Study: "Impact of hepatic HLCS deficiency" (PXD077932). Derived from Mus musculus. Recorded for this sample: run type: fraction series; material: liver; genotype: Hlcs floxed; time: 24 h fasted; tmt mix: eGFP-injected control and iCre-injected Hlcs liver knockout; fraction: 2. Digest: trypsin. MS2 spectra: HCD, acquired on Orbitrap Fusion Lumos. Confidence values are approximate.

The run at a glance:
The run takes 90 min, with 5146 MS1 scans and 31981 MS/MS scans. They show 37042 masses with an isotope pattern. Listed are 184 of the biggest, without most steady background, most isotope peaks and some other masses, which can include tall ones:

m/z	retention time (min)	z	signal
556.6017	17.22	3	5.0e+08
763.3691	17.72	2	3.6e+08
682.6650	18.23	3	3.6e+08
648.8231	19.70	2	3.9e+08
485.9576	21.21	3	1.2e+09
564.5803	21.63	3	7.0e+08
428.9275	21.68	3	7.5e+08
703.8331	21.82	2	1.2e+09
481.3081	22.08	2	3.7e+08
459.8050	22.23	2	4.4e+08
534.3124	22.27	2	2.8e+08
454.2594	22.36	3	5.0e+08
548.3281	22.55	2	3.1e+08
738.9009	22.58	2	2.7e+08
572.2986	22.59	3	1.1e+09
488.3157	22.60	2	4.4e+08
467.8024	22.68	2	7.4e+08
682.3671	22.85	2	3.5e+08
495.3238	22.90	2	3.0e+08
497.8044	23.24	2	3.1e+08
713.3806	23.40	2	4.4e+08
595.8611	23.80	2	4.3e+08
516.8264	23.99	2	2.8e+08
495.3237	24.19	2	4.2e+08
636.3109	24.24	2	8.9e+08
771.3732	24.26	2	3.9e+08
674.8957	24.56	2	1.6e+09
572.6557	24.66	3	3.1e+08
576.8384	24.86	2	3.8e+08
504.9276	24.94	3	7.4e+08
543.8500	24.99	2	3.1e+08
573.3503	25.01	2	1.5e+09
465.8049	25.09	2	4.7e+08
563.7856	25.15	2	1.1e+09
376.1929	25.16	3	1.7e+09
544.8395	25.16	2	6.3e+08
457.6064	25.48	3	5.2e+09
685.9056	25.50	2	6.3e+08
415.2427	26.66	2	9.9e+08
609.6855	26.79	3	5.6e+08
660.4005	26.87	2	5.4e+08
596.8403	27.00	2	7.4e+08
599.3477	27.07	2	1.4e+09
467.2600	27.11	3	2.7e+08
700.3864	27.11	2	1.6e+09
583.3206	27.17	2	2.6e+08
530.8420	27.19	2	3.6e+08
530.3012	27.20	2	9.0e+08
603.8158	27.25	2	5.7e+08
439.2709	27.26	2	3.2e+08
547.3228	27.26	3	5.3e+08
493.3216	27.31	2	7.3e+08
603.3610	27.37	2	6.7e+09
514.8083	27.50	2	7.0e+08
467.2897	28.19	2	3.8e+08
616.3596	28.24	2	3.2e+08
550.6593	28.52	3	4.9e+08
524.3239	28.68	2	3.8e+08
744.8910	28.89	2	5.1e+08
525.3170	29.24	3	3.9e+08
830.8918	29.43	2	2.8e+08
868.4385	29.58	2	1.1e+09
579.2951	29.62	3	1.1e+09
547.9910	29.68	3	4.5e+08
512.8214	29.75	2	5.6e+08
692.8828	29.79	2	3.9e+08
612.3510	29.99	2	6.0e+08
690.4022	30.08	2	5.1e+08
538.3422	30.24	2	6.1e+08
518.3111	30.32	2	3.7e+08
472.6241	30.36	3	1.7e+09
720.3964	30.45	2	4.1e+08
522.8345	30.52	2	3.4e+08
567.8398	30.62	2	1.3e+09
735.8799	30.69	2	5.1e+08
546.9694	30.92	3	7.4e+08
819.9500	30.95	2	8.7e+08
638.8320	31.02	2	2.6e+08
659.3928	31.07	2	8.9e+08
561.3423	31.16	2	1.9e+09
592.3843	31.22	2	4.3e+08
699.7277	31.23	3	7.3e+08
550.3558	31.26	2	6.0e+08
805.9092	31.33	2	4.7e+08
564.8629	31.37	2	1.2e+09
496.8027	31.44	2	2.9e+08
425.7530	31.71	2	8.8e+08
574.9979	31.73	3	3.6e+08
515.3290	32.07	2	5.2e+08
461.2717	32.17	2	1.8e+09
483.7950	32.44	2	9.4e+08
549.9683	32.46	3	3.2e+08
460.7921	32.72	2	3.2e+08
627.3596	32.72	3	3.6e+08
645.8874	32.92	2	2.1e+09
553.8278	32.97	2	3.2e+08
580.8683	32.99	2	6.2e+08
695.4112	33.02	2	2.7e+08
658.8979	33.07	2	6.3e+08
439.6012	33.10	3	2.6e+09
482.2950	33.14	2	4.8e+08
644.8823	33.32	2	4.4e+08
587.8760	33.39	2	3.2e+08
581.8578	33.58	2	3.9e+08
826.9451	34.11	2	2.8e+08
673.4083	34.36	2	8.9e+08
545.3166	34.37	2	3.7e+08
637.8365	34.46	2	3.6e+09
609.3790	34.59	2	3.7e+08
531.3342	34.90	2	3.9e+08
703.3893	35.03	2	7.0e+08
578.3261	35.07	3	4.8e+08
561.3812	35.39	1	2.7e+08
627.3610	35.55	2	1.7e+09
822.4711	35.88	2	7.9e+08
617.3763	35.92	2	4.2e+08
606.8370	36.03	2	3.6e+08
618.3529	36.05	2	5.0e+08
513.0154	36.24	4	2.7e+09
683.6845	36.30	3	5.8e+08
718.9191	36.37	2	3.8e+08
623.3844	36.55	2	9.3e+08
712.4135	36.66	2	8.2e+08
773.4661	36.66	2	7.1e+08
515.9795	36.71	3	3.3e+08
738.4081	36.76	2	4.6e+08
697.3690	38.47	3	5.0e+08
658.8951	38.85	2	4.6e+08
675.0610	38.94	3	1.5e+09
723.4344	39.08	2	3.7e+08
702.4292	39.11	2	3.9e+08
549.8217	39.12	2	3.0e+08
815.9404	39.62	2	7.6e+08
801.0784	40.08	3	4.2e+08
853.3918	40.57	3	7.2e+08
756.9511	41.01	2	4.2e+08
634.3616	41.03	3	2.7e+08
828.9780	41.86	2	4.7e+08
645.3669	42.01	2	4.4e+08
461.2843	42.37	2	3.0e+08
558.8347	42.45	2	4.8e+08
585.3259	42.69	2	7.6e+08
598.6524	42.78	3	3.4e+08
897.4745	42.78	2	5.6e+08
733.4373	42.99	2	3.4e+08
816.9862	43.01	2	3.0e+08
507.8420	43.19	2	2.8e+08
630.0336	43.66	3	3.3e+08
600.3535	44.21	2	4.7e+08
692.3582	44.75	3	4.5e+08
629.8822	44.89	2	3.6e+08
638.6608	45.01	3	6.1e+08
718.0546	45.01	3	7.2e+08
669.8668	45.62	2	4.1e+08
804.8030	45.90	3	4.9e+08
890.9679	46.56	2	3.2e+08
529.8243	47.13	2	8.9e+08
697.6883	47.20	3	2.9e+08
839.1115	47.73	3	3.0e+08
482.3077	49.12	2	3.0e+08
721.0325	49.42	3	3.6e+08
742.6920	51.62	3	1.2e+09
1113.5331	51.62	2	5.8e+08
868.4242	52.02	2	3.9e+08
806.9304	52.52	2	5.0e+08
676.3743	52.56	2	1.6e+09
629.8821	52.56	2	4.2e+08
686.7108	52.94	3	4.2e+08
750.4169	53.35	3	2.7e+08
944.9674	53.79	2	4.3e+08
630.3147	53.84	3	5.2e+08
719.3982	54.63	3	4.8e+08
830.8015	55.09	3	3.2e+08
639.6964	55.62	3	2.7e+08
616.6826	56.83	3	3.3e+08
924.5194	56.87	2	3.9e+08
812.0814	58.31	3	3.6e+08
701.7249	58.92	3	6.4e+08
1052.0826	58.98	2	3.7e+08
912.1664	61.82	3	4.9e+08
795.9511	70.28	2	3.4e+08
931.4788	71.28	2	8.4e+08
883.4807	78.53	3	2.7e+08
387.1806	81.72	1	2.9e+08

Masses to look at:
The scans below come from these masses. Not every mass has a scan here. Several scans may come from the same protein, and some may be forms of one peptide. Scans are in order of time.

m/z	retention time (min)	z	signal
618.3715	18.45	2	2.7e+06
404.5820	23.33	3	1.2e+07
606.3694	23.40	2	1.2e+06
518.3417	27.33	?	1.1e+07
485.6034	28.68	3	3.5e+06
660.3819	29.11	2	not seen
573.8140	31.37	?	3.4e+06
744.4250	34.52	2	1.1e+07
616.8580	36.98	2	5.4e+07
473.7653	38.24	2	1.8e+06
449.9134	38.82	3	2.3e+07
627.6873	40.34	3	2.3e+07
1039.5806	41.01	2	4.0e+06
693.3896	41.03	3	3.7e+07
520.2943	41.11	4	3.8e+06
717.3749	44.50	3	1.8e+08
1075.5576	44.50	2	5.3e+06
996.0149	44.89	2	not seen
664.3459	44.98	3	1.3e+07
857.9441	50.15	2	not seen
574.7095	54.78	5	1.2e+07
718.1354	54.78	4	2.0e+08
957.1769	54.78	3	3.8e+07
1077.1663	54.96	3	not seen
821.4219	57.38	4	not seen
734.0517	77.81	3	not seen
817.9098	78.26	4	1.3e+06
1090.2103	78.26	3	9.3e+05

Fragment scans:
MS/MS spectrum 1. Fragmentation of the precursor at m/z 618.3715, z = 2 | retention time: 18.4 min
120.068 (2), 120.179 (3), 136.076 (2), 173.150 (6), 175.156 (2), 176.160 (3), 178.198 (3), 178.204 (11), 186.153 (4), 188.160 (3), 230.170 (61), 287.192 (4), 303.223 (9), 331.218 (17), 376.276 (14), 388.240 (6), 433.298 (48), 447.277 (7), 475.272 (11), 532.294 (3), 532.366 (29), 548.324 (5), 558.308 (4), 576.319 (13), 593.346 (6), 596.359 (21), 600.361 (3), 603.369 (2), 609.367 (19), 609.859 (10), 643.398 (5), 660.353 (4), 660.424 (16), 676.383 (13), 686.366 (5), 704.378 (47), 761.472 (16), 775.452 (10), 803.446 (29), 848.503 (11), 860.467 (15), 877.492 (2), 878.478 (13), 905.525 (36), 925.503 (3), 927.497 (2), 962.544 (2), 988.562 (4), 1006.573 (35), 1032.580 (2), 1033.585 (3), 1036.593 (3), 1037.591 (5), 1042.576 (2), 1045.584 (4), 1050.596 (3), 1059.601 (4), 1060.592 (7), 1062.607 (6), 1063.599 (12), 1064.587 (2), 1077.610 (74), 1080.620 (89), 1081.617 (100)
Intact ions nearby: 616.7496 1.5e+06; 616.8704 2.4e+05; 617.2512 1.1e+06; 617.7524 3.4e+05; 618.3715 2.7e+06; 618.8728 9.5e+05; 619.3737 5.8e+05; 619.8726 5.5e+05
Annotated peaks: tag ion 230.17, a1 303.22, b1 331.22, y1 376.28, b2 388.24, y2 433.30, a3 447.28, b3 475.27, y3 532.37, a4 548.32, b4-H2O 558.31, b4 576.32, precursor-H2O 2+ 609.37, precursor-NH3 2+ 609.86, y4-NH3 643.40, y4 660.42, a5 676.38, b5-H2O 686.37, b5 704.38, y5 761.47, a6 775.45, b6 803.45, y6 848.50, b7 860.47, y7 905.53
Best hit: (tmt)-TGSTQVGK(tmt)
Confidence: almost certain
Other candidates: none in contention

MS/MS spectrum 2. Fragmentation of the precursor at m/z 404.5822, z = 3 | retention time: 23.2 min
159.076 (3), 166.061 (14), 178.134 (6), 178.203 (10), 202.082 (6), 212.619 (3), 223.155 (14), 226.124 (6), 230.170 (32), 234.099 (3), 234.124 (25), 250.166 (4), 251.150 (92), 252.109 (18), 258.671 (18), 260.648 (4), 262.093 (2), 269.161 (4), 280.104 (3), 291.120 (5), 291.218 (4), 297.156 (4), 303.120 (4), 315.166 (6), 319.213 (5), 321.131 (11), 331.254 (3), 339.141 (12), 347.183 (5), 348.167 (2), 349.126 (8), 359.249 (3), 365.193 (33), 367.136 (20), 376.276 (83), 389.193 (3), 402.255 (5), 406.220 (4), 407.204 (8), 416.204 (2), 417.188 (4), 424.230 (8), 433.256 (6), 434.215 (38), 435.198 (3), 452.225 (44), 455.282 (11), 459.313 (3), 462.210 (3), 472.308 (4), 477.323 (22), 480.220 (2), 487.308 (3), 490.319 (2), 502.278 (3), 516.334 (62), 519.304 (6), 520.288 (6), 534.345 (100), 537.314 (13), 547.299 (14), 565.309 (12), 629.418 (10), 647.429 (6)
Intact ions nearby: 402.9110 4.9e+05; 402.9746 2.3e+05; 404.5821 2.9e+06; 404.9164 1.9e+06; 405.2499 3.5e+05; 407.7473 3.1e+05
Annotated peaks: int. GT 159.08, int. NS 202.08, a2 223.16, tag ion 230.17, b2 251.15, int. HN 252.11, y3-H2O 2+ 258.67, int. NSL-H2O 297.16, int. NSL 315.17, int. HNS-H2O 321.13, int. HNS 339.14, b3-H2O 347.18, b3-NH3 348.17, y1-NH3 359.25, b3 365.19, y1 376.28, a4 424.23, b4-H2O 434.22, b4-NH3 435.20, b4 452.23, y2-H2O 459.31, y2 477.32, y3-H2O 516.33, y3 534.35, a5 537.31, b5-H2O 547.30, b5 565.31, y4-H2O 629.42, y4 647.43
Best hit: LHNSLIGTK(tmt)
Confidence: almost certain
Other candidates: none in contention

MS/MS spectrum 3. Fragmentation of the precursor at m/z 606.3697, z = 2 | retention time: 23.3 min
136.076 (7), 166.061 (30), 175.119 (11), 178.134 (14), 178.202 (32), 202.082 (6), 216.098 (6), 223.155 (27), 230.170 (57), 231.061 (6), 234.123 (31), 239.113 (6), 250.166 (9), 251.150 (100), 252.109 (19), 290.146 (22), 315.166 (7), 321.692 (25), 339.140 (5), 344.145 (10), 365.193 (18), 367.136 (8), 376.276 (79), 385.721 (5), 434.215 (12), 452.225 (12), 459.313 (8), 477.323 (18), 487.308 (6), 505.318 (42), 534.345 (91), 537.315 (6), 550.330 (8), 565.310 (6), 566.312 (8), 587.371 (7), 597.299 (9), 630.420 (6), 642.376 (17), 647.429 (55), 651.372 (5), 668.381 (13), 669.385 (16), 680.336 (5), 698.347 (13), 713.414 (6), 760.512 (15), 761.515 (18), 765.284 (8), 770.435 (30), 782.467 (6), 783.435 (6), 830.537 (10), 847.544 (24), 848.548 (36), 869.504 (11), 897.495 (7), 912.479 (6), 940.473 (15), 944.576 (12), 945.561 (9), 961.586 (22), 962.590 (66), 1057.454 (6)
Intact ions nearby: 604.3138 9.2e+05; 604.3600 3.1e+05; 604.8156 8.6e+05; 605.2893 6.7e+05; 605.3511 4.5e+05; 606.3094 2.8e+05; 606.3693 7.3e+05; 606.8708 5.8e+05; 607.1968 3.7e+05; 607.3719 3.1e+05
Same neutral mass as scan 2, in a different charge state and at about the same time. The peaks in common include that scan's b2, b3, b4, b5, y1, y2, y3 and y4.
Annotated peaks: int. NS 202.08, a2 223.16, tag ion 230.17, b2 251.15, int. HN 252.11, int. NSL 315.17, int. HNS 339.14, b3 365.19, y1 376.28, b4-H2O 434.22, b4 452.23, y2-H2O 459.31, y2 477.32, y3 534.35, a5 537.32, b5 565.31, y4 647.43, y5 760.51, y6 847.54, y7 961.59
Best hit: LHNSLIGTK(tmt)
Confidence: almost certain
Other candidates: none in contention

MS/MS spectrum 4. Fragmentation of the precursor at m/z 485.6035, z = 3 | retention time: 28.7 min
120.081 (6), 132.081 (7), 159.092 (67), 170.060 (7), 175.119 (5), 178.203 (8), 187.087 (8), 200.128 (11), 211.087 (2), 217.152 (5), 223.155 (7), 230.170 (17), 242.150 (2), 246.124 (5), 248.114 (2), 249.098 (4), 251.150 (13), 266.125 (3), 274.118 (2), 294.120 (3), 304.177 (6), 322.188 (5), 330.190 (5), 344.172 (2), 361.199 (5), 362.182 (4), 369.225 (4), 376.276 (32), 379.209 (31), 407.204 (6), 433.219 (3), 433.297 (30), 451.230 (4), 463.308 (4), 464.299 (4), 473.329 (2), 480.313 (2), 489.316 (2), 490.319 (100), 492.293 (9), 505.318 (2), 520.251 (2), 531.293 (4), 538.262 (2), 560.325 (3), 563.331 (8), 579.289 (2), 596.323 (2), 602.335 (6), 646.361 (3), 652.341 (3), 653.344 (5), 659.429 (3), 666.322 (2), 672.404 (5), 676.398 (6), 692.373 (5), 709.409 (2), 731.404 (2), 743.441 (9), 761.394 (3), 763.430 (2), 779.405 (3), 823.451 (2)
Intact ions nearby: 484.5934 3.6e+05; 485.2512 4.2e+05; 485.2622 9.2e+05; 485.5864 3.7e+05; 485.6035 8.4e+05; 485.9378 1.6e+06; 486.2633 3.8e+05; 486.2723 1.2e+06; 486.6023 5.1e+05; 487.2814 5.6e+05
Annotated peaks: immonium W 159.09, y2 2+ 217.15, int. HL-CO 223.16, tag ion 230.17, b2 242.15, int. SW-CO 246.12, int. HL 251.15, int. QH 266.13, int. SW 274.12, int. HLA 322.19, y4-NH3 2+ 330.19, b3-H2O 361.20, b3-NH3 362.18, y1 376.28, b3 379.21, y2 433.30, int. HLAE 451.23, a4 464.30, y3 490.32, b4 492.29, b5 563.33, y4 676.40, b6 692.37, b7-H2O 761.39, y5 763.43, b7 779.41
Best hit: LQHLAESWGGK(tmt)
Confidence: almost certain
Other candidates: none in contention

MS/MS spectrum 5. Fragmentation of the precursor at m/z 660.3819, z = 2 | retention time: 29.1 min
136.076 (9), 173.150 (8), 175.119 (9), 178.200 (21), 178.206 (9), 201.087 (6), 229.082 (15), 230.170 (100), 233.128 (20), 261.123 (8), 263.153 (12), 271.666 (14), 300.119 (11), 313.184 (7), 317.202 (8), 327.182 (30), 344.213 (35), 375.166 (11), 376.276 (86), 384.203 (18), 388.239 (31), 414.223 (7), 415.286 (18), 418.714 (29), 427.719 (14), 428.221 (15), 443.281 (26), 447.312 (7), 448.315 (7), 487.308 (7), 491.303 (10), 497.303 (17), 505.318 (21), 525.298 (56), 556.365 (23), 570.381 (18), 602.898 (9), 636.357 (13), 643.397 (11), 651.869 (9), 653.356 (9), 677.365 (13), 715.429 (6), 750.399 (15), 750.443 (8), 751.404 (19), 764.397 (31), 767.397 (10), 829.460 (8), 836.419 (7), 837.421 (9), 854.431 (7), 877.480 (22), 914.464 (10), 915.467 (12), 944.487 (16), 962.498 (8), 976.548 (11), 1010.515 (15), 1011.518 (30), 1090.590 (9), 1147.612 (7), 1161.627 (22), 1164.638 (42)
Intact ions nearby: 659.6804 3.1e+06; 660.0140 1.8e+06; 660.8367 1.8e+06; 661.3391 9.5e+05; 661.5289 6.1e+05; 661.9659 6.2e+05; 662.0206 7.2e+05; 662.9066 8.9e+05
Annotated peaks: tag ion 230.17, b2 344.21, y1 376.28, a3 415.29, b3 443.28, y2 491.30, b4 556.37, b5 643.40, precursor-NH3 2+ 651.87, y4 677.37, y5 764.40, b7 829.46, y6 877.48, b8 944.49, y7 976.55
Best hit: (tmt)-GGVLSADDK(tmt)
Confidence: almost certain
Other candidates: none in contention
Another precursor seems to contribute: (tmt)-SAHQNSLPYNMEK(tmt), 3+, precursor 659.68. Ions: b2 388.24, y2 505.32, b3 525.30, y3 636.36, b4 653.36, y4 750.40, b5 767.40, b6 854.43, y6 1010.52

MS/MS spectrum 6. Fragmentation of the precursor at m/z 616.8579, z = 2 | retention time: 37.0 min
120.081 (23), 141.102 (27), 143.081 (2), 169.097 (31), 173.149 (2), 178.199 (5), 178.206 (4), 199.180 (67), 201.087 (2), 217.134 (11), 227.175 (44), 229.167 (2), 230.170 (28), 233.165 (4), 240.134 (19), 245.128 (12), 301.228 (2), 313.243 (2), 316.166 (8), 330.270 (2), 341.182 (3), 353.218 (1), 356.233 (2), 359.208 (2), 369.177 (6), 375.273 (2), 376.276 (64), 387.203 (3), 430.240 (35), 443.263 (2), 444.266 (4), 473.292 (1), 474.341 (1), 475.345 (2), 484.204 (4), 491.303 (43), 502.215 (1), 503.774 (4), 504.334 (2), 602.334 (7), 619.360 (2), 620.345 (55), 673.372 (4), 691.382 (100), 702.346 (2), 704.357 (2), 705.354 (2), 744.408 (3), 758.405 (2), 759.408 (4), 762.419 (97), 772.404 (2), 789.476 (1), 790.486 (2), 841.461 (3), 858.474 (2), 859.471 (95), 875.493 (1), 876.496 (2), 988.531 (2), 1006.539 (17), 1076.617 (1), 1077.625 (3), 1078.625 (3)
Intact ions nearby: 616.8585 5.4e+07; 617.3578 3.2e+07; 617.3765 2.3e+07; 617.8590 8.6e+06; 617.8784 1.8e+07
Annotated peaks: immonium F 120.08, int. PA-CO 141.10, int. AA 143.08, int. PA 169.10, a2 199.18, int. AE 201.09, int. FP-CO 217.13, b2 227.18, tag ion 230.17, int. PAA 240.13, int. FP 245.13, int. FPA 316.17, b3-H2O 356.23, int. PAAE 369.18, y1 376.28, int. FPAA 387.20, y6 2+ 430.24, y2-H2O 473.29, int. PAAED 484.20, y2 491.30, y7 2+ 503.77, y3-H2O 602.33, y3 620.35, y4-H2O 673.37, y4 691.38, y5-H2O 744.41, y5 762.42, y6-H2O 841.46, y6 859.47, y7-H2O 988.53, y7 1006.54
Best hit: IIFPAAEDK(tmt)
Confidence: almost certain
Other candidates: none in contention

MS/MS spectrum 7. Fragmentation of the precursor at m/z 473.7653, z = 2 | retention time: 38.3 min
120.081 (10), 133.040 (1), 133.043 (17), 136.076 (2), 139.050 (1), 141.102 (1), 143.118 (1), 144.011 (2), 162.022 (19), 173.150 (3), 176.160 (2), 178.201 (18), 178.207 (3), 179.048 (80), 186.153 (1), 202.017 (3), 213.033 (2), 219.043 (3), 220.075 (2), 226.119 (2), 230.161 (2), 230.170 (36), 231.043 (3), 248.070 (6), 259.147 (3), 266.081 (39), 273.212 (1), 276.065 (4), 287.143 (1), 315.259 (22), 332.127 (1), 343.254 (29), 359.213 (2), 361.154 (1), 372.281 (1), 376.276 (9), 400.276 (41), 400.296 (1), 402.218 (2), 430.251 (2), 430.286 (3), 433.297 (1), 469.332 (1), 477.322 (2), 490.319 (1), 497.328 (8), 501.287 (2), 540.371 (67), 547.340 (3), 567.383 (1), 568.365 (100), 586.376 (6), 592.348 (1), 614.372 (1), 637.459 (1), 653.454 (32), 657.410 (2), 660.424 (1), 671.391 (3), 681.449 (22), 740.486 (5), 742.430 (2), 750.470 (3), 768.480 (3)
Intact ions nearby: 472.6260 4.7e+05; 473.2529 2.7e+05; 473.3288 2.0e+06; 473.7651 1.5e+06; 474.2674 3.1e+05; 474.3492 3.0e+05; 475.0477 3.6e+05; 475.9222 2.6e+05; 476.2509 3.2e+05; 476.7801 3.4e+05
Annotated peaks: immonium C(cam) 133.04, y1 179.05, int. GPA 226.12, tag ion 230.17, y2-H2O 248.07, y2 266.08, a1 315.26, b1 343.25, y3-H2O 361.15, a2 372.28, b2 400.28, a3 469.33, b3 497.33, a4 540.37, b4 568.37, a5 653.45, b5 681.45, a6 740.49, b6-H2O 750.47, b6 768.48
Best hit: (tmt)-IGPALSC(cam)
Confidence: more likely than not
Other candidates: (tmt)-LGPALSC(cam), less likely

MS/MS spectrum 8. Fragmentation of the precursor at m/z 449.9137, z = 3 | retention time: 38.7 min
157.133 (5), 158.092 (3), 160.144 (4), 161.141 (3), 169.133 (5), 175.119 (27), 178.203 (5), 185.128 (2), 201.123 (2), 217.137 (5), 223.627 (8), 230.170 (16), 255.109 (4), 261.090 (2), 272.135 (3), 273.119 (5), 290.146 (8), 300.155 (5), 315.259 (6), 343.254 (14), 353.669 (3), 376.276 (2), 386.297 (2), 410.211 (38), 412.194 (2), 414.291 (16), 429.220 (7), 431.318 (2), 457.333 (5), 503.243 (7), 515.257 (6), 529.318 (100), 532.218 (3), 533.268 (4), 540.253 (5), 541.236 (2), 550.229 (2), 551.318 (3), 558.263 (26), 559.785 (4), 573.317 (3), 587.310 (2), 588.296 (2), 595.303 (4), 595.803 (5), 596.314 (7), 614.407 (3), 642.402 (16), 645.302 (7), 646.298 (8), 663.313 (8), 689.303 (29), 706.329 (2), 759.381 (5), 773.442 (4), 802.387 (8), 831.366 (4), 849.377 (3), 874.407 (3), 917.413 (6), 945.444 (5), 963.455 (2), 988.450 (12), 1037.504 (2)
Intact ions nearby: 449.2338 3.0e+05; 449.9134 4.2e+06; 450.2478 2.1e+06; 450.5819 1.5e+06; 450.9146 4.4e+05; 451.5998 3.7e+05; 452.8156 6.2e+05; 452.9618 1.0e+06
Annotated peaks: y1-NH3 158.09, y1 175.12, y3 2+ 223.63, tag ion 230.17, int. ME 261.09, y2-H2O 272.14, y2-NH3 273.12, y2 290.15, int. ADL 300.16, a1 315.26, b1 343.25, y5 2+ 353.67, a2 386.30, y6 2+ 410.21, b2 414.29, y3-NH3 429.22, y8 2+ 503.24, b3 529.32, int. MERD 532.22, y4-NH3 558.26, b8 2+ 587.31, a4 614.41, b4 642.40, y5-NH3 689.30, y5 706.33, b5 773.44, y6-NH3 802.39, y7-NH3 917.41, y8-NH3 988.45
Best hit: (tmt)-LADLMERDR
Confidence: almost certain
Other candidates: none in contention

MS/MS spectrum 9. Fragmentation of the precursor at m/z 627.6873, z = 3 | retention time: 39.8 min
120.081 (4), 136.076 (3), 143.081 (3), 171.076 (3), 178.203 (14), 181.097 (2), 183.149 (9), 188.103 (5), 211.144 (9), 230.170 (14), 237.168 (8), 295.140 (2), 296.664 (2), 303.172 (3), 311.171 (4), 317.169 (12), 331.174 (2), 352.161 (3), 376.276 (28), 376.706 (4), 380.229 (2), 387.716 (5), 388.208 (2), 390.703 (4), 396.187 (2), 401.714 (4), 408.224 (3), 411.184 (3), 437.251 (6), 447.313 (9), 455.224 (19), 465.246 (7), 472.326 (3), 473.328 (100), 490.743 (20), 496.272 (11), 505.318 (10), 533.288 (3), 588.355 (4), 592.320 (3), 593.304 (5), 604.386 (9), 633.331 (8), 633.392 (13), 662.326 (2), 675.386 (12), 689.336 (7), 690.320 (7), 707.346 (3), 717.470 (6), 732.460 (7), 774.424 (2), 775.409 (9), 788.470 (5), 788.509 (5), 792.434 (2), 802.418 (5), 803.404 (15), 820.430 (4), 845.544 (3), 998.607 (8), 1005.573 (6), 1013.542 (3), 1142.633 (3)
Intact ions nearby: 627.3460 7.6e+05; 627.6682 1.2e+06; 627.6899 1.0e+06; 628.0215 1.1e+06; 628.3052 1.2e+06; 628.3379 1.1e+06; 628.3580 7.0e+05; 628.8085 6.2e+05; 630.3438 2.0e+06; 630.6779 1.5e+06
Annotated peaks: immonium F 120.08, tag ion 230.17, b3 2+ 317.17, y1 376.28, b4 2+ 390.70, b5 2+ 455.22, b6 2+ 490.74, b2 496.27, y2 505.32, y3 604.39, b3 633.33, y4 717.47, y5 788.51
Best hit: (tmt)-EHHFEAIALVEK(tmt)
Confidence: highly likely
Other candidates: none in contention

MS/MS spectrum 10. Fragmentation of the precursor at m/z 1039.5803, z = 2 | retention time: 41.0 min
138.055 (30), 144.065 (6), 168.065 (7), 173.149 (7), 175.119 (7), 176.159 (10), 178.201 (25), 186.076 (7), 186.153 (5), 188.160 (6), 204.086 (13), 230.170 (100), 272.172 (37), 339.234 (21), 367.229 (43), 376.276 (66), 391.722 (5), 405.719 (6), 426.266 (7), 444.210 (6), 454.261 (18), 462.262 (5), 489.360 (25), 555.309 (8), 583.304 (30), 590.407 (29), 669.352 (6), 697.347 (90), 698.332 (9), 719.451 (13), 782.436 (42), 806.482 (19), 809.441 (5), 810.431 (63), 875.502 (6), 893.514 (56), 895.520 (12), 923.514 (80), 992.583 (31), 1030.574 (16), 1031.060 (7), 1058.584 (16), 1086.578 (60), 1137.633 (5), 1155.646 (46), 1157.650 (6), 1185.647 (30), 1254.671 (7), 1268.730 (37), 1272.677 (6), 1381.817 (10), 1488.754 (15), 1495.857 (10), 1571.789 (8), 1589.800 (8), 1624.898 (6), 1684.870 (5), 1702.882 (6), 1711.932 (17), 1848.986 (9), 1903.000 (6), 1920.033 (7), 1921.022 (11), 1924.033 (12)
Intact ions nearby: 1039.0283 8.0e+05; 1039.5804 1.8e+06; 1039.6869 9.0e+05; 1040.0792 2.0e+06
Annotated peaks: tag ion 230.17, a1 339.23, b1 367.23, y1 376.28, a2 426.27, int. SENI 444.21, b2 454.26, y2 489.36, a3 555.31, b3 583.30, y3 590.41, a4 669.35, b4 697.35, y4 719.45, a5 782.44, y5 806.48, b5 810.43, y6-H2O 875.50, y6 893.51, a6 895.52, b6 923.51, y7 992.58, precursor-H2O 2+ 1030.57, precursor-NH3 2+ 1031.06, a7 1058.58, b7 1086.58, y8-H2O 1137.63, y8 1155.65, a8 1157.65, b8 1185.65, b9-H2O 1254.67, y9 1268.73, b9 1272.68, y10 1381.82, b11 1488.75, y11 1495.86, b12-H2O 1571.79, b12 1589.80, y12 1624.90, b13-H2O 1684.87, b13 1702.88, y13 1711.93
Best hit: (tmt)-HSENILYVSSETIK(tmt)
Confidence: almost certain
Other candidates: none in contention

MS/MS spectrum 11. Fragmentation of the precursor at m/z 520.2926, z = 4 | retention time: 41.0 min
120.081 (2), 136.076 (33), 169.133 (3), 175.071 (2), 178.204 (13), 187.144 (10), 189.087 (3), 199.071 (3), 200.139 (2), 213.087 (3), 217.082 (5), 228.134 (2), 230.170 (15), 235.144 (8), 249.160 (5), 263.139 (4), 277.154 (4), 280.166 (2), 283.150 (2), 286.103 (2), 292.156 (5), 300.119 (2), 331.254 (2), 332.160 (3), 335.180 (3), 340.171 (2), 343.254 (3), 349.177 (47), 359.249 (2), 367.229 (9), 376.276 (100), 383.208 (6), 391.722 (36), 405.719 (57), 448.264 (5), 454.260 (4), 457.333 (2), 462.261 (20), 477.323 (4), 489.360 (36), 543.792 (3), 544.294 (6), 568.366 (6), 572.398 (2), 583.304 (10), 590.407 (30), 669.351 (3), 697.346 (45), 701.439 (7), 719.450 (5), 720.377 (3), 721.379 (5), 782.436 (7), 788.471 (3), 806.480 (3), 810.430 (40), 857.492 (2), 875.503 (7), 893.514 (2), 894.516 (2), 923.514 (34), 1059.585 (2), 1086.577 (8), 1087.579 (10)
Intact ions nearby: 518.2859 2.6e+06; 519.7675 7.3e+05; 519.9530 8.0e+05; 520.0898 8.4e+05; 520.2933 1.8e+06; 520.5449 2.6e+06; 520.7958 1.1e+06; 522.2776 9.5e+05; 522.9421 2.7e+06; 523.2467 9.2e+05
Same neutral mass as scan 10, at another charge and at about the same time. Shared peaks include scan 10's b6, b7, y1, y2, y3, y4, y5 and y6.
Annotated peaks: immonium Y 136.08, int. SS 175.07, int. SE-CO 189.09, int. SE-H2O 199.07, int. NI-CO 200.14, int. SE 217.08, int. NI 228.13, tag ion 230.17, int. YV-CO 235.14, int. LY-CO 249.16, int. YV 263.14, int. LY 277.15, b3-H2O 2+ 283.15, b3 2+ 292.16, b4-H2O 2+ 340.17, b4 2+ 349.18, y1-NH3 359.25, b1 367.23, y1 376.28, b5 2+ 405.72, b2 454.26, b6 2+ 462.26, y2 489.36, b7 2+ 543.79, y3-H2O 572.40, b3 583.30, y3 590.41, a4 669.35, b4 697.35, y4-H2O 701.44, y4 719.45, a5 782.44, y5-H2O 788.47, y5 806.48, b5 810.43, y6-H2O 875.50, y6 893.51, y6 M+1 894.52, b6 923.51, b7 1086.58, b7 M+1 1087.58
Best hit: (tmt)-HSENILYVSSETIK(tmt)
Confidence: almost certain
Other candidates: none in contention

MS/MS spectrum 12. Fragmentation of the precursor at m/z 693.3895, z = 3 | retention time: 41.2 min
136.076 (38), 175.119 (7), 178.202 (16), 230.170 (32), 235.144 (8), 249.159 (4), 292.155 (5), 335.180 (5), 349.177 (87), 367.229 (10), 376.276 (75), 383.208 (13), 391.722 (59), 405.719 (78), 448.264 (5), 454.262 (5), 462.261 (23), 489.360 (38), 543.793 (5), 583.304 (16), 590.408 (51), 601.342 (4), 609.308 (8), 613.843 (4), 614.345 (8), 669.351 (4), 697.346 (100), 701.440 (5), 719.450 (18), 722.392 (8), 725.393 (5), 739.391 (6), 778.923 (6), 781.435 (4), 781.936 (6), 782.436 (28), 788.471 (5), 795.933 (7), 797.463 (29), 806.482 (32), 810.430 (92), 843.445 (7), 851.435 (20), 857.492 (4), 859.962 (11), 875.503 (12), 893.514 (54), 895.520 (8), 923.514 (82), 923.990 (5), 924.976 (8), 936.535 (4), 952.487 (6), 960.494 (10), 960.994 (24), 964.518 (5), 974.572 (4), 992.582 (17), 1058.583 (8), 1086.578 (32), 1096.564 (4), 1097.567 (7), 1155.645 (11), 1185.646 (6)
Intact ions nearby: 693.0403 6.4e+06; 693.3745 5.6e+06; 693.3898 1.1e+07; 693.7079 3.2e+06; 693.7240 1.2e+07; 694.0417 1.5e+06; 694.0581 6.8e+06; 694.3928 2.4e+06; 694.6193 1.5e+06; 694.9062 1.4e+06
The same neutral mass as scan 10, in a different charge state and at about the same time. The peaks in common include scan 10's y1, y2, y3, y4, y5, y6, y7 and y8.
Annotated peaks: immonium Y 136.08, tag ion 230.17, b3 2+ 292.16, b4 2+ 349.18, b1 367.23, y1 376.28, b5 2+ 405.72, b2 454.26, b6 2+ 462.26, y2 489.36, b7 2+ 543.79, b3 583.30, y3 590.41, a4 669.35, b4 697.35, y4-H2O 701.44, y4 719.45, a5 782.44, y5-H2O 788.47, y5 806.48, b5 810.43, y6-H2O 875.50, y6 893.51, a6 895.52, b6 923.51, y7-H2O 974.57, y7 992.58, a7 1058.58, b7 1086.58, y8 1155.65, b8 1185.65
Best hit: (tmt)-HSENILYVSSETIK(tmt)
Confidence: almost certain
Other candidates: none in contention
Another precursor seems to contribute: (tmt)-YESLELC(cam)RPVLQQGR, 3+, precursor 693.04. Ions: y1 175.12, y5 601.34, b3 609.31, b4 722.39, y7 797.46, b5 851.44, b6 964.52

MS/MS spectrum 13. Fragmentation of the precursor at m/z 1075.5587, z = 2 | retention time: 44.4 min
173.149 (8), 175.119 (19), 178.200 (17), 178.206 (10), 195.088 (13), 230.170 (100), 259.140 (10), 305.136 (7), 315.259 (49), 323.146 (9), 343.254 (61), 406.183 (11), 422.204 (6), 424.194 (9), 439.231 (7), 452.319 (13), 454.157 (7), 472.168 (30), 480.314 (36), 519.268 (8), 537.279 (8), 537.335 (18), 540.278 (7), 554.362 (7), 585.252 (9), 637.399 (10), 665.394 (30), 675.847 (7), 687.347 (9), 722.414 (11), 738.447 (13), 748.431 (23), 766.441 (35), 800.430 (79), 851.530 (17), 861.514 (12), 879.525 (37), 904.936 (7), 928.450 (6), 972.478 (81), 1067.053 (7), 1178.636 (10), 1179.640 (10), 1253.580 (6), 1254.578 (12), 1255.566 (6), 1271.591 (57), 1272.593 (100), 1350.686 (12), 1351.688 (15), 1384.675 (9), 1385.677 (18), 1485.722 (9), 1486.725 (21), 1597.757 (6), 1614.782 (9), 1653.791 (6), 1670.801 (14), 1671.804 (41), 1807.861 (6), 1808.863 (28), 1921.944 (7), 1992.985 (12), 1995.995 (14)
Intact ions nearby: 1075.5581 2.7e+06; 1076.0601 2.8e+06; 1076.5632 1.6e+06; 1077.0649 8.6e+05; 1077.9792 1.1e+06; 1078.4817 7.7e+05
Annotated peaks: y1 175.12, int. HG 195.09, tag ion 230.17, y2-NH3 259.14, a1 315.26, int. HGQ 323.15, b1 343.25, y3-NH3 422.20, int. HGQT 424.19, y3 439.23, a2 452.32, int. PSDGD 472.17, b2 480.31, b3 537.34, y4 540.28, int. PSDGDI 585.25, a4 637.40, b4 665.39, b11 2+ 675.85, y5 687.35, a5 738.45, b5-H2O 748.43, b5 766.44, y6 800.43, a6 851.53, b6-H2O 861.51, b6 879.53, y8 972.48, precursor-NH3 2+ 1067.05, b9 1178.64, b9 M+1 1179.64, y11-H2O 1253.58, y11 1271.59, b11 1350.69, b11 M+1 1351.69, y12 1384.68, y13 1485.72, y15 1670.80, y16 1807.86
Best hit: (tmt)-IHGQTIPSDGDIFTYTR
Confidence: almost certain
Other candidates: none in contention

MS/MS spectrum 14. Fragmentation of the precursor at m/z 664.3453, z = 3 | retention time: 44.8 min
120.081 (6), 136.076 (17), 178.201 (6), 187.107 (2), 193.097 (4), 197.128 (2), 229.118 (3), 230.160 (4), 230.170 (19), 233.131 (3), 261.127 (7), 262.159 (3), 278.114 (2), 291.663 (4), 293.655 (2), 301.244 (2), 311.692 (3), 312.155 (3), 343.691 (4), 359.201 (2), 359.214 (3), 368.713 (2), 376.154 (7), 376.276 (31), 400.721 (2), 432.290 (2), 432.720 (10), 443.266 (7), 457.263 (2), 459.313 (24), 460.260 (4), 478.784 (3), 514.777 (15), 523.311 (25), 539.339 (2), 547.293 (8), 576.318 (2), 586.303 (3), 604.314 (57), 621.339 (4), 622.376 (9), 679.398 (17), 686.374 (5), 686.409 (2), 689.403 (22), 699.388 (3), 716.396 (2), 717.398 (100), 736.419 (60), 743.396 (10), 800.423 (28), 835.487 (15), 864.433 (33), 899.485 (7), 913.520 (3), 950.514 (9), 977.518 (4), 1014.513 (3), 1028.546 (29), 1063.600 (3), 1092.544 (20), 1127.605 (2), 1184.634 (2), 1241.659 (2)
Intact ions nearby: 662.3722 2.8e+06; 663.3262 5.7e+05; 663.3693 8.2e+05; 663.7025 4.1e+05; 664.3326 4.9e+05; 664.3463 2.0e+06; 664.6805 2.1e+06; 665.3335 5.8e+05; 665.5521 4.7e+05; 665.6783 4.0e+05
Annotated peaks: immonium Y 136.08, int. LD 229.12, y2-CH4SO 2+ 230.16, tag ion 230.17, int. LM(ox)-CO 233.13, int. LM(ox) 261.13, y2 2+ 262.16, int. GGY 278.11, y3-CH4SO 2+ 311.69, y3 2+ 343.69, b1 359.21, int. M(ox)LD 376.15, y1 376.28, y2-CH4SO 459.31, b2 460.26, y2 523.31, b3 547.29, a4 576.32, b4-H2O 586.30, b4 604.31, y3-CH4SO 622.38, y4-CH4SO 679.40, y3 686.37, a5 689.40, b5-H2O 699.39, b5 717.40, y5-CH4SO 736.42, y4 743.40, y5 800.42, y6-CH4SO 835.49, b6 864.43, y6 899.49, b7-CH4SO 913.52, y7-CH4SO 950.51, b7 977.52, y7 1014.51, b8-CH4SO 1028.55, y8-CH4SO 1063.60, b8 1092.54, y8 1127.61, b10-CH4SO 1184.63, b11-CH4SO 1241.66
Best hit: (tmt)-ETSGLM(ox)LDVGGYM(ox)K(tmt)
Confidence: almost certain
Other candidates: none in contention

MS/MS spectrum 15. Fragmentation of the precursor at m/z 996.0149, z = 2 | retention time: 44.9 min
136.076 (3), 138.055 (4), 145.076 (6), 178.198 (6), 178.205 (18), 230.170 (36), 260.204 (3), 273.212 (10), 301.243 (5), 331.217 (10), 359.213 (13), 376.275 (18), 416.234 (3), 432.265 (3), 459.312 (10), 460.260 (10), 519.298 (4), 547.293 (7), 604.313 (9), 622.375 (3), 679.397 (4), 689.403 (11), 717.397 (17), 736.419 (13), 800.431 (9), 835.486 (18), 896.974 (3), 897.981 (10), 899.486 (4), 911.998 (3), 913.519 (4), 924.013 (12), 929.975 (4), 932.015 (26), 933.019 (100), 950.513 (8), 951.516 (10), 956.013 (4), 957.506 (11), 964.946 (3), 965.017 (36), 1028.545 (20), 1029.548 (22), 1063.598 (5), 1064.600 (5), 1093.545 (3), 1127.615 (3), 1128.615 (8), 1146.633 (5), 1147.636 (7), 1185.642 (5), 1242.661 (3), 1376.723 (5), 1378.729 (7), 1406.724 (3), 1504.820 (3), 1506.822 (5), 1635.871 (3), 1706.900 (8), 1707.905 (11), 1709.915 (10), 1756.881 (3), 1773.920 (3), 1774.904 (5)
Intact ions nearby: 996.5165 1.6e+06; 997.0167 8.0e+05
The same neutral mass as scan 14, at another charge and at about the same time. Recurring here: scan 14's b1, b2, b3, b4, b5, y1 and y6.
Annotated peaks: immonium Y 136.08, tag ion 230.17, a1 331.22, b1 359.21, y1 376.28, a2 432.27, y2-CH4SO 459.31, b2 460.26, a3 519.30, b3 547.29, b4 604.31, y3-CH4SO 622.38, y4-CH4SO 679.40, a5 689.40, b5 717.40, y5-CH4SO 736.42, b6-CH4SO 800.43, y6-CH4SO 835.49, y6 899.49, b7-CH4SO 913.52, y7-CH4SO 950.51, b8-CH4SO 1028.55, b8-CH4SO M+1 1029.55, y8-CH4SO 1063.60, y8-CH4SO M+1 1064.60, b9-CH4SO 1127.62
Best hit: (tmt)-ETSGLM(ox)LDVGGYM(ox)K(tmt)
Confidence: almost certain
Other candidates: none in contention

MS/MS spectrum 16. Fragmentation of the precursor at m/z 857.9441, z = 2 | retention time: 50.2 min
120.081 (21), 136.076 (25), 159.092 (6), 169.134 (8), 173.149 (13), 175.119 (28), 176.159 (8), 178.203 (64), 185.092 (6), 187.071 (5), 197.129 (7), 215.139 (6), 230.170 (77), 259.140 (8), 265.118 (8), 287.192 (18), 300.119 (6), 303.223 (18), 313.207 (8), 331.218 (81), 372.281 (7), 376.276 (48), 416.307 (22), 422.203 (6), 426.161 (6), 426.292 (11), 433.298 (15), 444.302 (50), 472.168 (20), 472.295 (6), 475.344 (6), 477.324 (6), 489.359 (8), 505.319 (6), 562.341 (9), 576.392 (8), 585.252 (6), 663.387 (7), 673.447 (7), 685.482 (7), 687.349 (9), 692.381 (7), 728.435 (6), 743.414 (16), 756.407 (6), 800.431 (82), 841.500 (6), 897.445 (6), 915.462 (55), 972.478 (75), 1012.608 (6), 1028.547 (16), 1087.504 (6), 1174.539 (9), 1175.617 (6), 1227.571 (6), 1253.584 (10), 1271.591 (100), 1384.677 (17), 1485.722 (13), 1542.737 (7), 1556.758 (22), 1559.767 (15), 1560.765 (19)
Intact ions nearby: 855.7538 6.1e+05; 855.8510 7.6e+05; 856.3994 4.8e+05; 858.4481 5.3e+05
Compared with scan 13, this peptide measures about 435.23 Da lighter. The peaks in common include that scan's y1, y5, y8, y11 and y12. Shifted by that mass: that scan's b5 to 331.22 (b1 here), b6 to 444.30 (b2 here), b9 to 743.41 (b5 here), b11 to 915.46 (b7 here).
Annotated peaks: immonium F 120.08, immonium Y 136.08, y1 175.12, int. PS 185.09, tag ion 230.17, y2-NH3 259.14, int. TY 265.12, int. PSD 300.12, a1 303.22, b1 331.22, a2 416.31, y3-NH3 422.20, b2-H2O 426.29, b2 444.30, int. PSDGD 472.17, int. PSDGDI 585.25, y5 687.35, b5 743.41, b6 800.43, b7-H2O 897.45, b7 915.46, y8 972.48, b8 1028.55, y9 1087.50, y10 1174.54, b9 1175.62, y11-H2O 1253.58, y11 1271.59, y12 1384.68
Best hit: (tmt)-TIPSDGDIFTYTR
Confidence: almost certain
Other candidates: none in contention

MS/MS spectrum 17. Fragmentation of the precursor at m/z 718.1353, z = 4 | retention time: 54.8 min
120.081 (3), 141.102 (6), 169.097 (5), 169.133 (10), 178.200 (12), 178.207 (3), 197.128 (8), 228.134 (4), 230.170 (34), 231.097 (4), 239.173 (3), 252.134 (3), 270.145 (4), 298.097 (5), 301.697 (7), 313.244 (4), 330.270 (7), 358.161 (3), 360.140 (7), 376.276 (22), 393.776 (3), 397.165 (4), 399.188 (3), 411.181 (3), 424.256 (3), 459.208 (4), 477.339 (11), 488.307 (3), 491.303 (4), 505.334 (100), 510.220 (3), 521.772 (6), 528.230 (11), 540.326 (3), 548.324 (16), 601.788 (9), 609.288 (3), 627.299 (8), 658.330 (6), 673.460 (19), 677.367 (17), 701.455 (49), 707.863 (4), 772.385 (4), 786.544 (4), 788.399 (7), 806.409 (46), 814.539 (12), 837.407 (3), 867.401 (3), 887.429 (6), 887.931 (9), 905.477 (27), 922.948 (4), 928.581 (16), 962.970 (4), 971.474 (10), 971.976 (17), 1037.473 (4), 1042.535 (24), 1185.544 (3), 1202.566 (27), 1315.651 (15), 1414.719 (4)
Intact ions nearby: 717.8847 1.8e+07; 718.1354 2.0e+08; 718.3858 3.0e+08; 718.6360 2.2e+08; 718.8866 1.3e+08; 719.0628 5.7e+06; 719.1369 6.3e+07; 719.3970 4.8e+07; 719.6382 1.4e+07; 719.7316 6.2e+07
Annotated peaks: immonium F 120.08, int. PA-CO 141.10, int. PA 169.10, int. PV-CO 169.13, int. PV 197.13, int. LN 228.13, tag ion 230.17, int. TE 231.10, int. PAT-H2O 252.13, int. PAT 270.15, int. C(cam)H 298.10, b3 2+ 301.70, a1 330.27, int. EEV 358.16, int. TEE 360.14, y1 376.28, int. C(cam)HV 397.17, int. PATE 399.19, int. IC(cam)H 411.18, int. PVLN 424.26, int. TEEV 459.21, a2 477.34, b2-NH3 488.31, y2 491.30, b2 505.33, y7 2+ 521.77, int. PATEE 528.23, b8-NH3 2+ 540.33, y3 548.32, y8 2+ 601.79, int. PATEEV 627.30, y9 2+ 658.33, a4 673.46, y4 677.37, b4 701.46, y10 2+ 707.86, y11 2+ 772.39, a5 786.54, y5-H2O 788.40, y5 806.41, b5 814.54, y13 2+ 887.43, y13 2+ M+1 887.93, y6 905.48, y14 2+ 922.95, b6 928.58, y15-NH3 2+ 962.97, y15 2+ 971.47, y15 2+ M+1 971.98, y7 1042.54, y8-NH3 1185.54, y8 1202.57, y9 1315.65, y10 1414.72
Best hit: K(tmt)FPVLNPATEEVIC(cam)HVEEGDK(tmt)
Confidence: almost certain
Other candidates: none in contention

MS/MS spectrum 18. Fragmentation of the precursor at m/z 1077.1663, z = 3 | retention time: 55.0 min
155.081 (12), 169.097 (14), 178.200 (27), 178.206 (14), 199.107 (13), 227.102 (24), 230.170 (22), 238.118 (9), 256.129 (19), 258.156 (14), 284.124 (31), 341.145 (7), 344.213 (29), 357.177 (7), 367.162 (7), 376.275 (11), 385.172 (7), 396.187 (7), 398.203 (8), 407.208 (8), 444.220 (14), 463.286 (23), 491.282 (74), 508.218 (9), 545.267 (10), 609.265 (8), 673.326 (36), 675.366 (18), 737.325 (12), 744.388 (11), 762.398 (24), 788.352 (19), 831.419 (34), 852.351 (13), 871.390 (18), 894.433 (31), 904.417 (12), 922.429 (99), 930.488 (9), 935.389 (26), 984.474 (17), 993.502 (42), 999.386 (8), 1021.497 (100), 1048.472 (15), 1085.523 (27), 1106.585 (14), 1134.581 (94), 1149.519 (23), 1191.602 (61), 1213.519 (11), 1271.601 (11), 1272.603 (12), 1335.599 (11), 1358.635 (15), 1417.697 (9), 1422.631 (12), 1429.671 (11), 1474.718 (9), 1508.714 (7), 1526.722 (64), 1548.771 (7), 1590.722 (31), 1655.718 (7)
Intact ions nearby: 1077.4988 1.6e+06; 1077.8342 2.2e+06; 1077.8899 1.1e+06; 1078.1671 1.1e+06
Annotated peaks: int. GP 155.08, int. PA 169.10, int. TP 199.11, int. PE 227.10, tag ion 230.17, int. GTP-H2O 238.12, int. GTP 256.13, y2-CH4SO 258.16, int. GPE 284.12, int. GPEG 341.15, b1 344.21, int. TPAS 357.18, int. PEGT 385.17, y4-CH4SO 444.22, a2 463.29, b2 491.28, y4 508.22, y5-CH4SO 545.27, y5 609.27, y6-CH4SO 673.33, b4 675.37, y6 737.33, b5-H2O 744.39, b5 762.40, y7-CH4SO 788.35, y7 852.35, a6 894.43, b6-H2O 904.42, b6 922.43, y8-CH4SO 935.39, a7 993.50, y8 999.39, b7 1021.50, y9-CH4SO 1048.47, a8 1106.59, b8 1134.58, y10-CH4SO 1149.52, b9 1191.60, y10 1213.52, y11-CH4SO 1335.60, b11 1417.70, y12-CH4SO 1422.63, b12 1474.72, y14-CH4SO 1590.72
Best hit: (tmt)-NFPSSC(cam)VLGPEGTPASWTLM(ox)DQTGEM(ox)R
Confidence: almost certain
Other candidates: none in contention

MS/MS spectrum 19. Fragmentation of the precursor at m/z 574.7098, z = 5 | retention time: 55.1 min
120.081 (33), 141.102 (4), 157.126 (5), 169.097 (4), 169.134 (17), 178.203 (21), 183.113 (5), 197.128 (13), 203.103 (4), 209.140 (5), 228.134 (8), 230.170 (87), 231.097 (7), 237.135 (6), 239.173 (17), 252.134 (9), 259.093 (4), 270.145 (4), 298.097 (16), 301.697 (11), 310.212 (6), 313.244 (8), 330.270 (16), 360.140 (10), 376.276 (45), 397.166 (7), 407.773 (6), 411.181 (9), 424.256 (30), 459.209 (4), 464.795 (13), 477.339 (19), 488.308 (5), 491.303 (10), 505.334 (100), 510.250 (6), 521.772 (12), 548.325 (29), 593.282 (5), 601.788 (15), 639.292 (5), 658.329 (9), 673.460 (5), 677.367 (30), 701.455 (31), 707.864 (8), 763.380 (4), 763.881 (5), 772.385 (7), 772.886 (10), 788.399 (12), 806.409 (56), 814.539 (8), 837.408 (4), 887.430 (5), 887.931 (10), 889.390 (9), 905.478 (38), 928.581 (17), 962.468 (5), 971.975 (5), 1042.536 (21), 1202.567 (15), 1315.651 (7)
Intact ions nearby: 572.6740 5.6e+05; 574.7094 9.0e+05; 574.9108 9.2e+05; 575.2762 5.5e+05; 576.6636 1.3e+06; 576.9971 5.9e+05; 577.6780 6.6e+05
The same neutral mass as scan 17, at another charge and at about the same time. Shared peaks include scan 17's y7 2+, y8, y8 2+, y9, y9 2+, y10 2+, y11 2+ and y13 2+.
Annotated peaks: immonium F 120.08, int. PA-CO 141.10, int. PA 169.10, int. PV-CO 169.13, int. PV 197.13, int. TE-CO 203.10, int. HV-CO 209.14, int. LN 228.13, tag ion 230.17, int. TE 231.10, int. HV 237.14, int. PAT-H2O 252.13, int. EE 259.09, int. PAT 270.15, int. C(cam)H 298.10, b3 2+ 301.70, int. PVL 310.21, a1 330.27, int. TEE 360.14, y1 376.28, int. C(cam)HV 397.17, b5 2+ 407.77, int. IC(cam)H 411.18, int. PVLN 424.26, int. TEEV 459.21, b6 2+ 464.80, a2 477.34, b2-NH3 488.31, y2 491.30, b2 505.33, int. VIC(cam)H 510.25, y7 2+ 521.77, y3 548.33, y8 2+ 601.79, y9 2+ 658.33, a4 673.46, y4 677.37, b4 701.46, y10 2+ 707.86, y11-H2O 2+ 763.38, y11-H2O 2+ M+1 763.88, y11 2+ 772.39, y11 2+ M+1 772.89, y5-H2O 788.40, y5 806.41, b5 814.54, y13 2+ 887.43, y13 2+ M+1 887.93, y6 905.48, b6 928.58, y15-H2O 2+ 962.47, y7 1042.54, y8 1202.57, y9 1315.65
Best hit: K(tmt)FPVLNPATEEVIC(cam)HVEEGDK(tmt)
Confidence: highly likely
Other candidates: (tmt)-KFPVLNPATEEVIC(cam)HVEEGDK(tmt), less likely

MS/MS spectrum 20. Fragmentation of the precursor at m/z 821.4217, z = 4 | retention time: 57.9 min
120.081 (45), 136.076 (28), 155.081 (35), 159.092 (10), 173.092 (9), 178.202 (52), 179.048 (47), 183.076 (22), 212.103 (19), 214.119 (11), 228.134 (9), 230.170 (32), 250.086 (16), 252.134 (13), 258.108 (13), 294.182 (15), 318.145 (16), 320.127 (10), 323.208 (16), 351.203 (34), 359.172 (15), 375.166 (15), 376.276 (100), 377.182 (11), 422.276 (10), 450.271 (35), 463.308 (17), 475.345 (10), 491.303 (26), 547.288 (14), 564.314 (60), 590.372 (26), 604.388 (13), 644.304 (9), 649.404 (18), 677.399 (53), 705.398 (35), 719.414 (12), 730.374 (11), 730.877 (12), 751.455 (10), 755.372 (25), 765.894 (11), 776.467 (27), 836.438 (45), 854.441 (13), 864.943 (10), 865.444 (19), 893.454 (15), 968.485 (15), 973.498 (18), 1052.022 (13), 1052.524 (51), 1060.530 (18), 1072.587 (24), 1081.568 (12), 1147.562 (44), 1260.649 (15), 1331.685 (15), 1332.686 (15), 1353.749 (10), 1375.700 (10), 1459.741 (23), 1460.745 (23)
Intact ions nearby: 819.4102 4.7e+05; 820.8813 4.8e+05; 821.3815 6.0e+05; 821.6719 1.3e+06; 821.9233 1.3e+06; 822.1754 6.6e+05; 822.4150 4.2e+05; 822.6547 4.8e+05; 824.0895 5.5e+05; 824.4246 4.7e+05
Annotated peaks: immonium F 120.08, immonium Y 136.08, int. PG 155.08, a2 173.09, b2-H2O 183.08, int. VN 214.12, int. NI 228.13, tag ion 230.17, int. PPG 252.13, b3 258.11, int. PGY 318.15, int. PPGV 351.20, int. PGYG 375.17, y1 376.28, int. PPGVV 450.27, y2 491.30, int. PPGVVN 564.31, y3 590.37, y4 705.40, y12 2+ 730.37, y12 2+ M+1 730.88, b8 755.37, y13 2+ 765.89, y5 836.44, b9 854.44, y15 2+ 864.94, y15 2+ M+1 865.44, y16 2+ 893.45, b10 968.49, y6 973.50, y19 2+ 1052.02, y7 1060.53, b11 1081.57, y8 1147.56, y9 1260.65, y10 1331.69, y10 M+1 1332.69, y12 1459.74, y12 M+1 1460.75
Best hit: EAGFPPGVVNIVPGYGPTAGAAISSHMDVDK(tmt)
Confidence: almost certain
Other candidates: none in contention

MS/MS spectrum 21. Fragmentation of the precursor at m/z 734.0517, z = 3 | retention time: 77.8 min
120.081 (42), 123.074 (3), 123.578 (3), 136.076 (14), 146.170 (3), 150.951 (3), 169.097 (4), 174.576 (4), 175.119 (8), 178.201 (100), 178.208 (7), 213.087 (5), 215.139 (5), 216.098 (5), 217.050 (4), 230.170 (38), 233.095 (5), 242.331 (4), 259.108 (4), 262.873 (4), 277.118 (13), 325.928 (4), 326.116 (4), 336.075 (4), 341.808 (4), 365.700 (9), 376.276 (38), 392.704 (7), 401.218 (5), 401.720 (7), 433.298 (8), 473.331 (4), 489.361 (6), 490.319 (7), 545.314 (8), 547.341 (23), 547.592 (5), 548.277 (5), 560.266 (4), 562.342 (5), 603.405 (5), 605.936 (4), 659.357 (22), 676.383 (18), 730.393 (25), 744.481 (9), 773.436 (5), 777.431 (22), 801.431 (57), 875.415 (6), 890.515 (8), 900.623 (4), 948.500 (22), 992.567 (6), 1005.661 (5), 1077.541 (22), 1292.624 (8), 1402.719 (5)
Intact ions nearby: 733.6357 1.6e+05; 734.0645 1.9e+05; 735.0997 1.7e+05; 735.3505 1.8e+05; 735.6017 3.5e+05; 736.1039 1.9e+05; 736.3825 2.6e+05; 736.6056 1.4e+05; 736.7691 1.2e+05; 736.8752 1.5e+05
Annotated peaks: none
Best hit: none found

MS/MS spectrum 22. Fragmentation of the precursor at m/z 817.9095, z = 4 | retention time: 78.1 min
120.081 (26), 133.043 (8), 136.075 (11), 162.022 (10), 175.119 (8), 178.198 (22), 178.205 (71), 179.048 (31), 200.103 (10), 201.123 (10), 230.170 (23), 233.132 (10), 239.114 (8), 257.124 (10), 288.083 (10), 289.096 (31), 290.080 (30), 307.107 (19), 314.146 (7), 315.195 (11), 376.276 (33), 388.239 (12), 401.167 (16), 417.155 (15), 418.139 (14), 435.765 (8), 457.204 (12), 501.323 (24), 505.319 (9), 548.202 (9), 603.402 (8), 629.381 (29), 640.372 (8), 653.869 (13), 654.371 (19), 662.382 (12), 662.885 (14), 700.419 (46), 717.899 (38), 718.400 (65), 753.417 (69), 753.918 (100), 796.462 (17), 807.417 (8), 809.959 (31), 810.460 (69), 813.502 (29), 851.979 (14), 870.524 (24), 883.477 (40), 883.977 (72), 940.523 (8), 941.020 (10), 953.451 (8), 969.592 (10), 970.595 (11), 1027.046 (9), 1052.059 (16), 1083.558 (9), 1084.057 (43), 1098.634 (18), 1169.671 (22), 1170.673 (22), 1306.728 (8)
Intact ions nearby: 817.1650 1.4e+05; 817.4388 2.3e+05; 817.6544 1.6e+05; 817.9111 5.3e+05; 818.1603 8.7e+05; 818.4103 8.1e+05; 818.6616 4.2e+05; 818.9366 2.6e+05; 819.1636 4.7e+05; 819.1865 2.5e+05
Annotated peaks: immonium C(cam) 133.04, y1 179.05, tag ion 230.17, int. GAQ 257.12, int. GDD 288.08, y2-H2O 289.10, y2-NH3 290.08, y2 307.11, int. GGAQ 314.15, b2 388.24, int. IGDD 401.17, y3-H2O 417.16, y3-NH3 418.14, b3 501.32, b4 629.38, b11 2+ 653.87, b11 2+ M+1 654.37, b5 700.42, b12 2+ 717.90, b12 2+ M+1 718.40, b13 2+ 753.42, b13 2+ M+1 753.92, b14 2+ 809.96, b6 813.50, b7 870.52, b15 2+ 883.48, b15 2+ M+1 883.98, b8 969.59, b8 M+1 970.60, b19 2+ 1083.56, b9 1098.63, b10 1169.67, b10 M+1 1170.67, b11 1306.73
Best hit: (tmt)-SALQAIGVEAHQAIM(ox)IGDDIVGDVGGAQQC(cam)
Confidence: almost certain
Other candidates: none in contention

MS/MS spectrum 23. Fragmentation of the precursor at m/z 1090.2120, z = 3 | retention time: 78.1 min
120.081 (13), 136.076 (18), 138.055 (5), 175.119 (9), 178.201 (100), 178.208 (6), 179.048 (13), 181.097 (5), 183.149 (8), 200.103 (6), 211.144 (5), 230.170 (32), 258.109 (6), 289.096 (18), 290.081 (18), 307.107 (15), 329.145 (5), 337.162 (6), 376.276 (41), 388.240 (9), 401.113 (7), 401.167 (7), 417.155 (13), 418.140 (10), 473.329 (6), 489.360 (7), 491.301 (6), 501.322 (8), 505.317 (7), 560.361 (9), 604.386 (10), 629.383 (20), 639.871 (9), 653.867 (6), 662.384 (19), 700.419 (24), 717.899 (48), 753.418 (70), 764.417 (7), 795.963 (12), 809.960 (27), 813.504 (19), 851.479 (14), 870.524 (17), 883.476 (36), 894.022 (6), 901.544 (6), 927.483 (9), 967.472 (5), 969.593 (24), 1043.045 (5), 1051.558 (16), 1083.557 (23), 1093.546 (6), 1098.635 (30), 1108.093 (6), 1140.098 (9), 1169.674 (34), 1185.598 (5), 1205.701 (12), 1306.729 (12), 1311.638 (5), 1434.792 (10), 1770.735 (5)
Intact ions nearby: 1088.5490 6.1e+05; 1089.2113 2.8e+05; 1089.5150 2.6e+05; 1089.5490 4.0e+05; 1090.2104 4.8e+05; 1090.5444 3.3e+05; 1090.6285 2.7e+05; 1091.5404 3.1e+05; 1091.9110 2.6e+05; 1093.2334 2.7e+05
Same neutral mass as scan 22, at another charge and at about the same time. The peaks in common include scan 22's b11 2+, b12 2+, b13 2+, b14 2+, b15 2+, b19 2+, y1 and y2.
Annotated peaks: y1 179.05, int. QA 200.10, tag ion 230.17, y2-H2O 289.10, y2-NH3 290.08, y2 307.11, int. GDVG 329.15, int. AHQ 337.16, b2 388.24, int. IGDD 401.17, y3-H2O 417.16, y3-NH3 418.14, a3 473.33, b3 501.32, b4 629.38, b11 2+ 653.87, b5 700.42, b12 2+ 717.90, b13 2+ 753.42, b14 2+ 809.96, b6 813.50, b7 870.52, b15 2+ 883.48, b8 969.59, b19 2+ 1083.56, b9 1098.64, b20 2+ 1140.10, b10 1169.67, b11 1306.73, b12 1434.79
Best hit: (tmt)-SALQAIGVEAHQAIM(ox)IGDDIVGDVGGAQQC(cam)
Confidence: almost certain
Other candidates: none in contention

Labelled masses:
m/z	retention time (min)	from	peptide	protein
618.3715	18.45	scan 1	(tmt)-TGSTQVGK(tmt)	Aldh1a1 (or a close relative)
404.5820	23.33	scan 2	LHNSLIGTK(tmt)	Hdlbp
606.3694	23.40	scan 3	LHNSLIGTK(tmt)	Hdlbp
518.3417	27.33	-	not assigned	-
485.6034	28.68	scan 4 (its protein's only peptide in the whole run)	LQHLAESWGGK(tmt)	Huwe1 (rests on one peptide)
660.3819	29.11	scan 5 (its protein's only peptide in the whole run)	(tmt)-GGVLSADDK(tmt)	Vps13d (rests on one peptide)
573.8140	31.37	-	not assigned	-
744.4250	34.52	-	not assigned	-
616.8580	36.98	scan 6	IIFPAAEDK(tmt)	Hdlbp
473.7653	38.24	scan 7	(tmt)-IGPALSC(cam) (I or L uncertain)	Aldh1a1 (or a close relative)
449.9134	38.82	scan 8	(tmt)-LADLMERDR	Aldh1a1 (or a close relative)
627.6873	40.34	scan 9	(tmt)-EHHFEAIALVEK(tmt)	Akr7a2
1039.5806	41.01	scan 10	(tmt)-HSENILYVSSETIK(tmt)	Glyat
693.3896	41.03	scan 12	(tmt)-HSENILYVSSETIK(tmt)	Glyat
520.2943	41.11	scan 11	(tmt)-HSENILYVSSETIK(tmt)	Glyat
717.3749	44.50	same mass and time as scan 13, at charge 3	(tmt)-IHGQTIPSDGDIFTYTR	Aldh1a1
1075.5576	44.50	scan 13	(tmt)-IHGQTIPSDGDIFTYTR	Aldh1a1
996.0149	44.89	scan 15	(tmt)-ETSGLM(ox)LDVGGYM(ox)K(tmt)	Lhpp
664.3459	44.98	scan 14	(tmt)-ETSGLM(ox)LDVGGYM(ox)K(tmt)	Lhpp
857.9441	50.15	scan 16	(tmt)-TIPSDGDIFTYTR	Aldh1a1
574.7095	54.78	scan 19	K(tmt)FPVLNPATEEVIC(cam)HVEEGDK(tmt) (site uncertain)	Aldh1a1 (or a close relative)
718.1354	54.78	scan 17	K(tmt)FPVLNPATEEVIC(cam)HVEEGDK(tmt)	Aldh1a1 (or a close relative)
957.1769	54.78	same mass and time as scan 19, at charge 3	K(tmt)FPVLNPATEEVIC(cam)HVEEGDK(tmt) (site uncertain)	Aldh1a1 (or a close relative)
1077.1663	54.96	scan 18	(tmt)-NFPSSC(cam)VLGPEGTPASWTLM(ox)DQTGEM(ox)R	Glyat
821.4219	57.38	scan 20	EAGFPPGVVNIVPGYGPTAGAAISSHMDVDK(tmt)	Aldh1a1
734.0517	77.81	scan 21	not assigned	-
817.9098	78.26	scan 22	(tmt)-SALQAIGVEAHQAIM(ox)IGDDIVGDVGGAQQC(cam)	Lhpp
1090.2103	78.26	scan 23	(tmt)-SALQAIGVEAHQAIM(ox)IGDDIVGDVGGAQQC(cam)	Lhpp

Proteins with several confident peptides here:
- Scans 1, 7, 8, 13, 16, 17, 19 and 20: 7 peptides of Aldehyde dehydrogenase 1A1 (Aldh1a1, P24549). These scans cover residues 37-57, 92-100, 140-156, 180-186, 211-241 and 245-252 of its 501 residues. 4 of the peptides could also come from a close relative.
- Scans 2, 3 and 6: 2 peptides of Vigilin (Hdlbp, Q8VDJ3). These scans cover residues 664-672 and 761-769 of its 1268 residues.
- Scans 10, 11, 12 and 18: 2 peptides of Glycine N-acyltransferase (Glyat, Q91XE0). These scans cover residues 128-141 and 203-229 of its 296 residues.
- Scans 14, 15, 22 and 23: 2 peptides of Phospholysine phosphohistidine inorganic pyrophosphate phosphatase (Lhpp, Q9D7I5). These scans cover residues 161-174 and 197-226 of its 270 residues.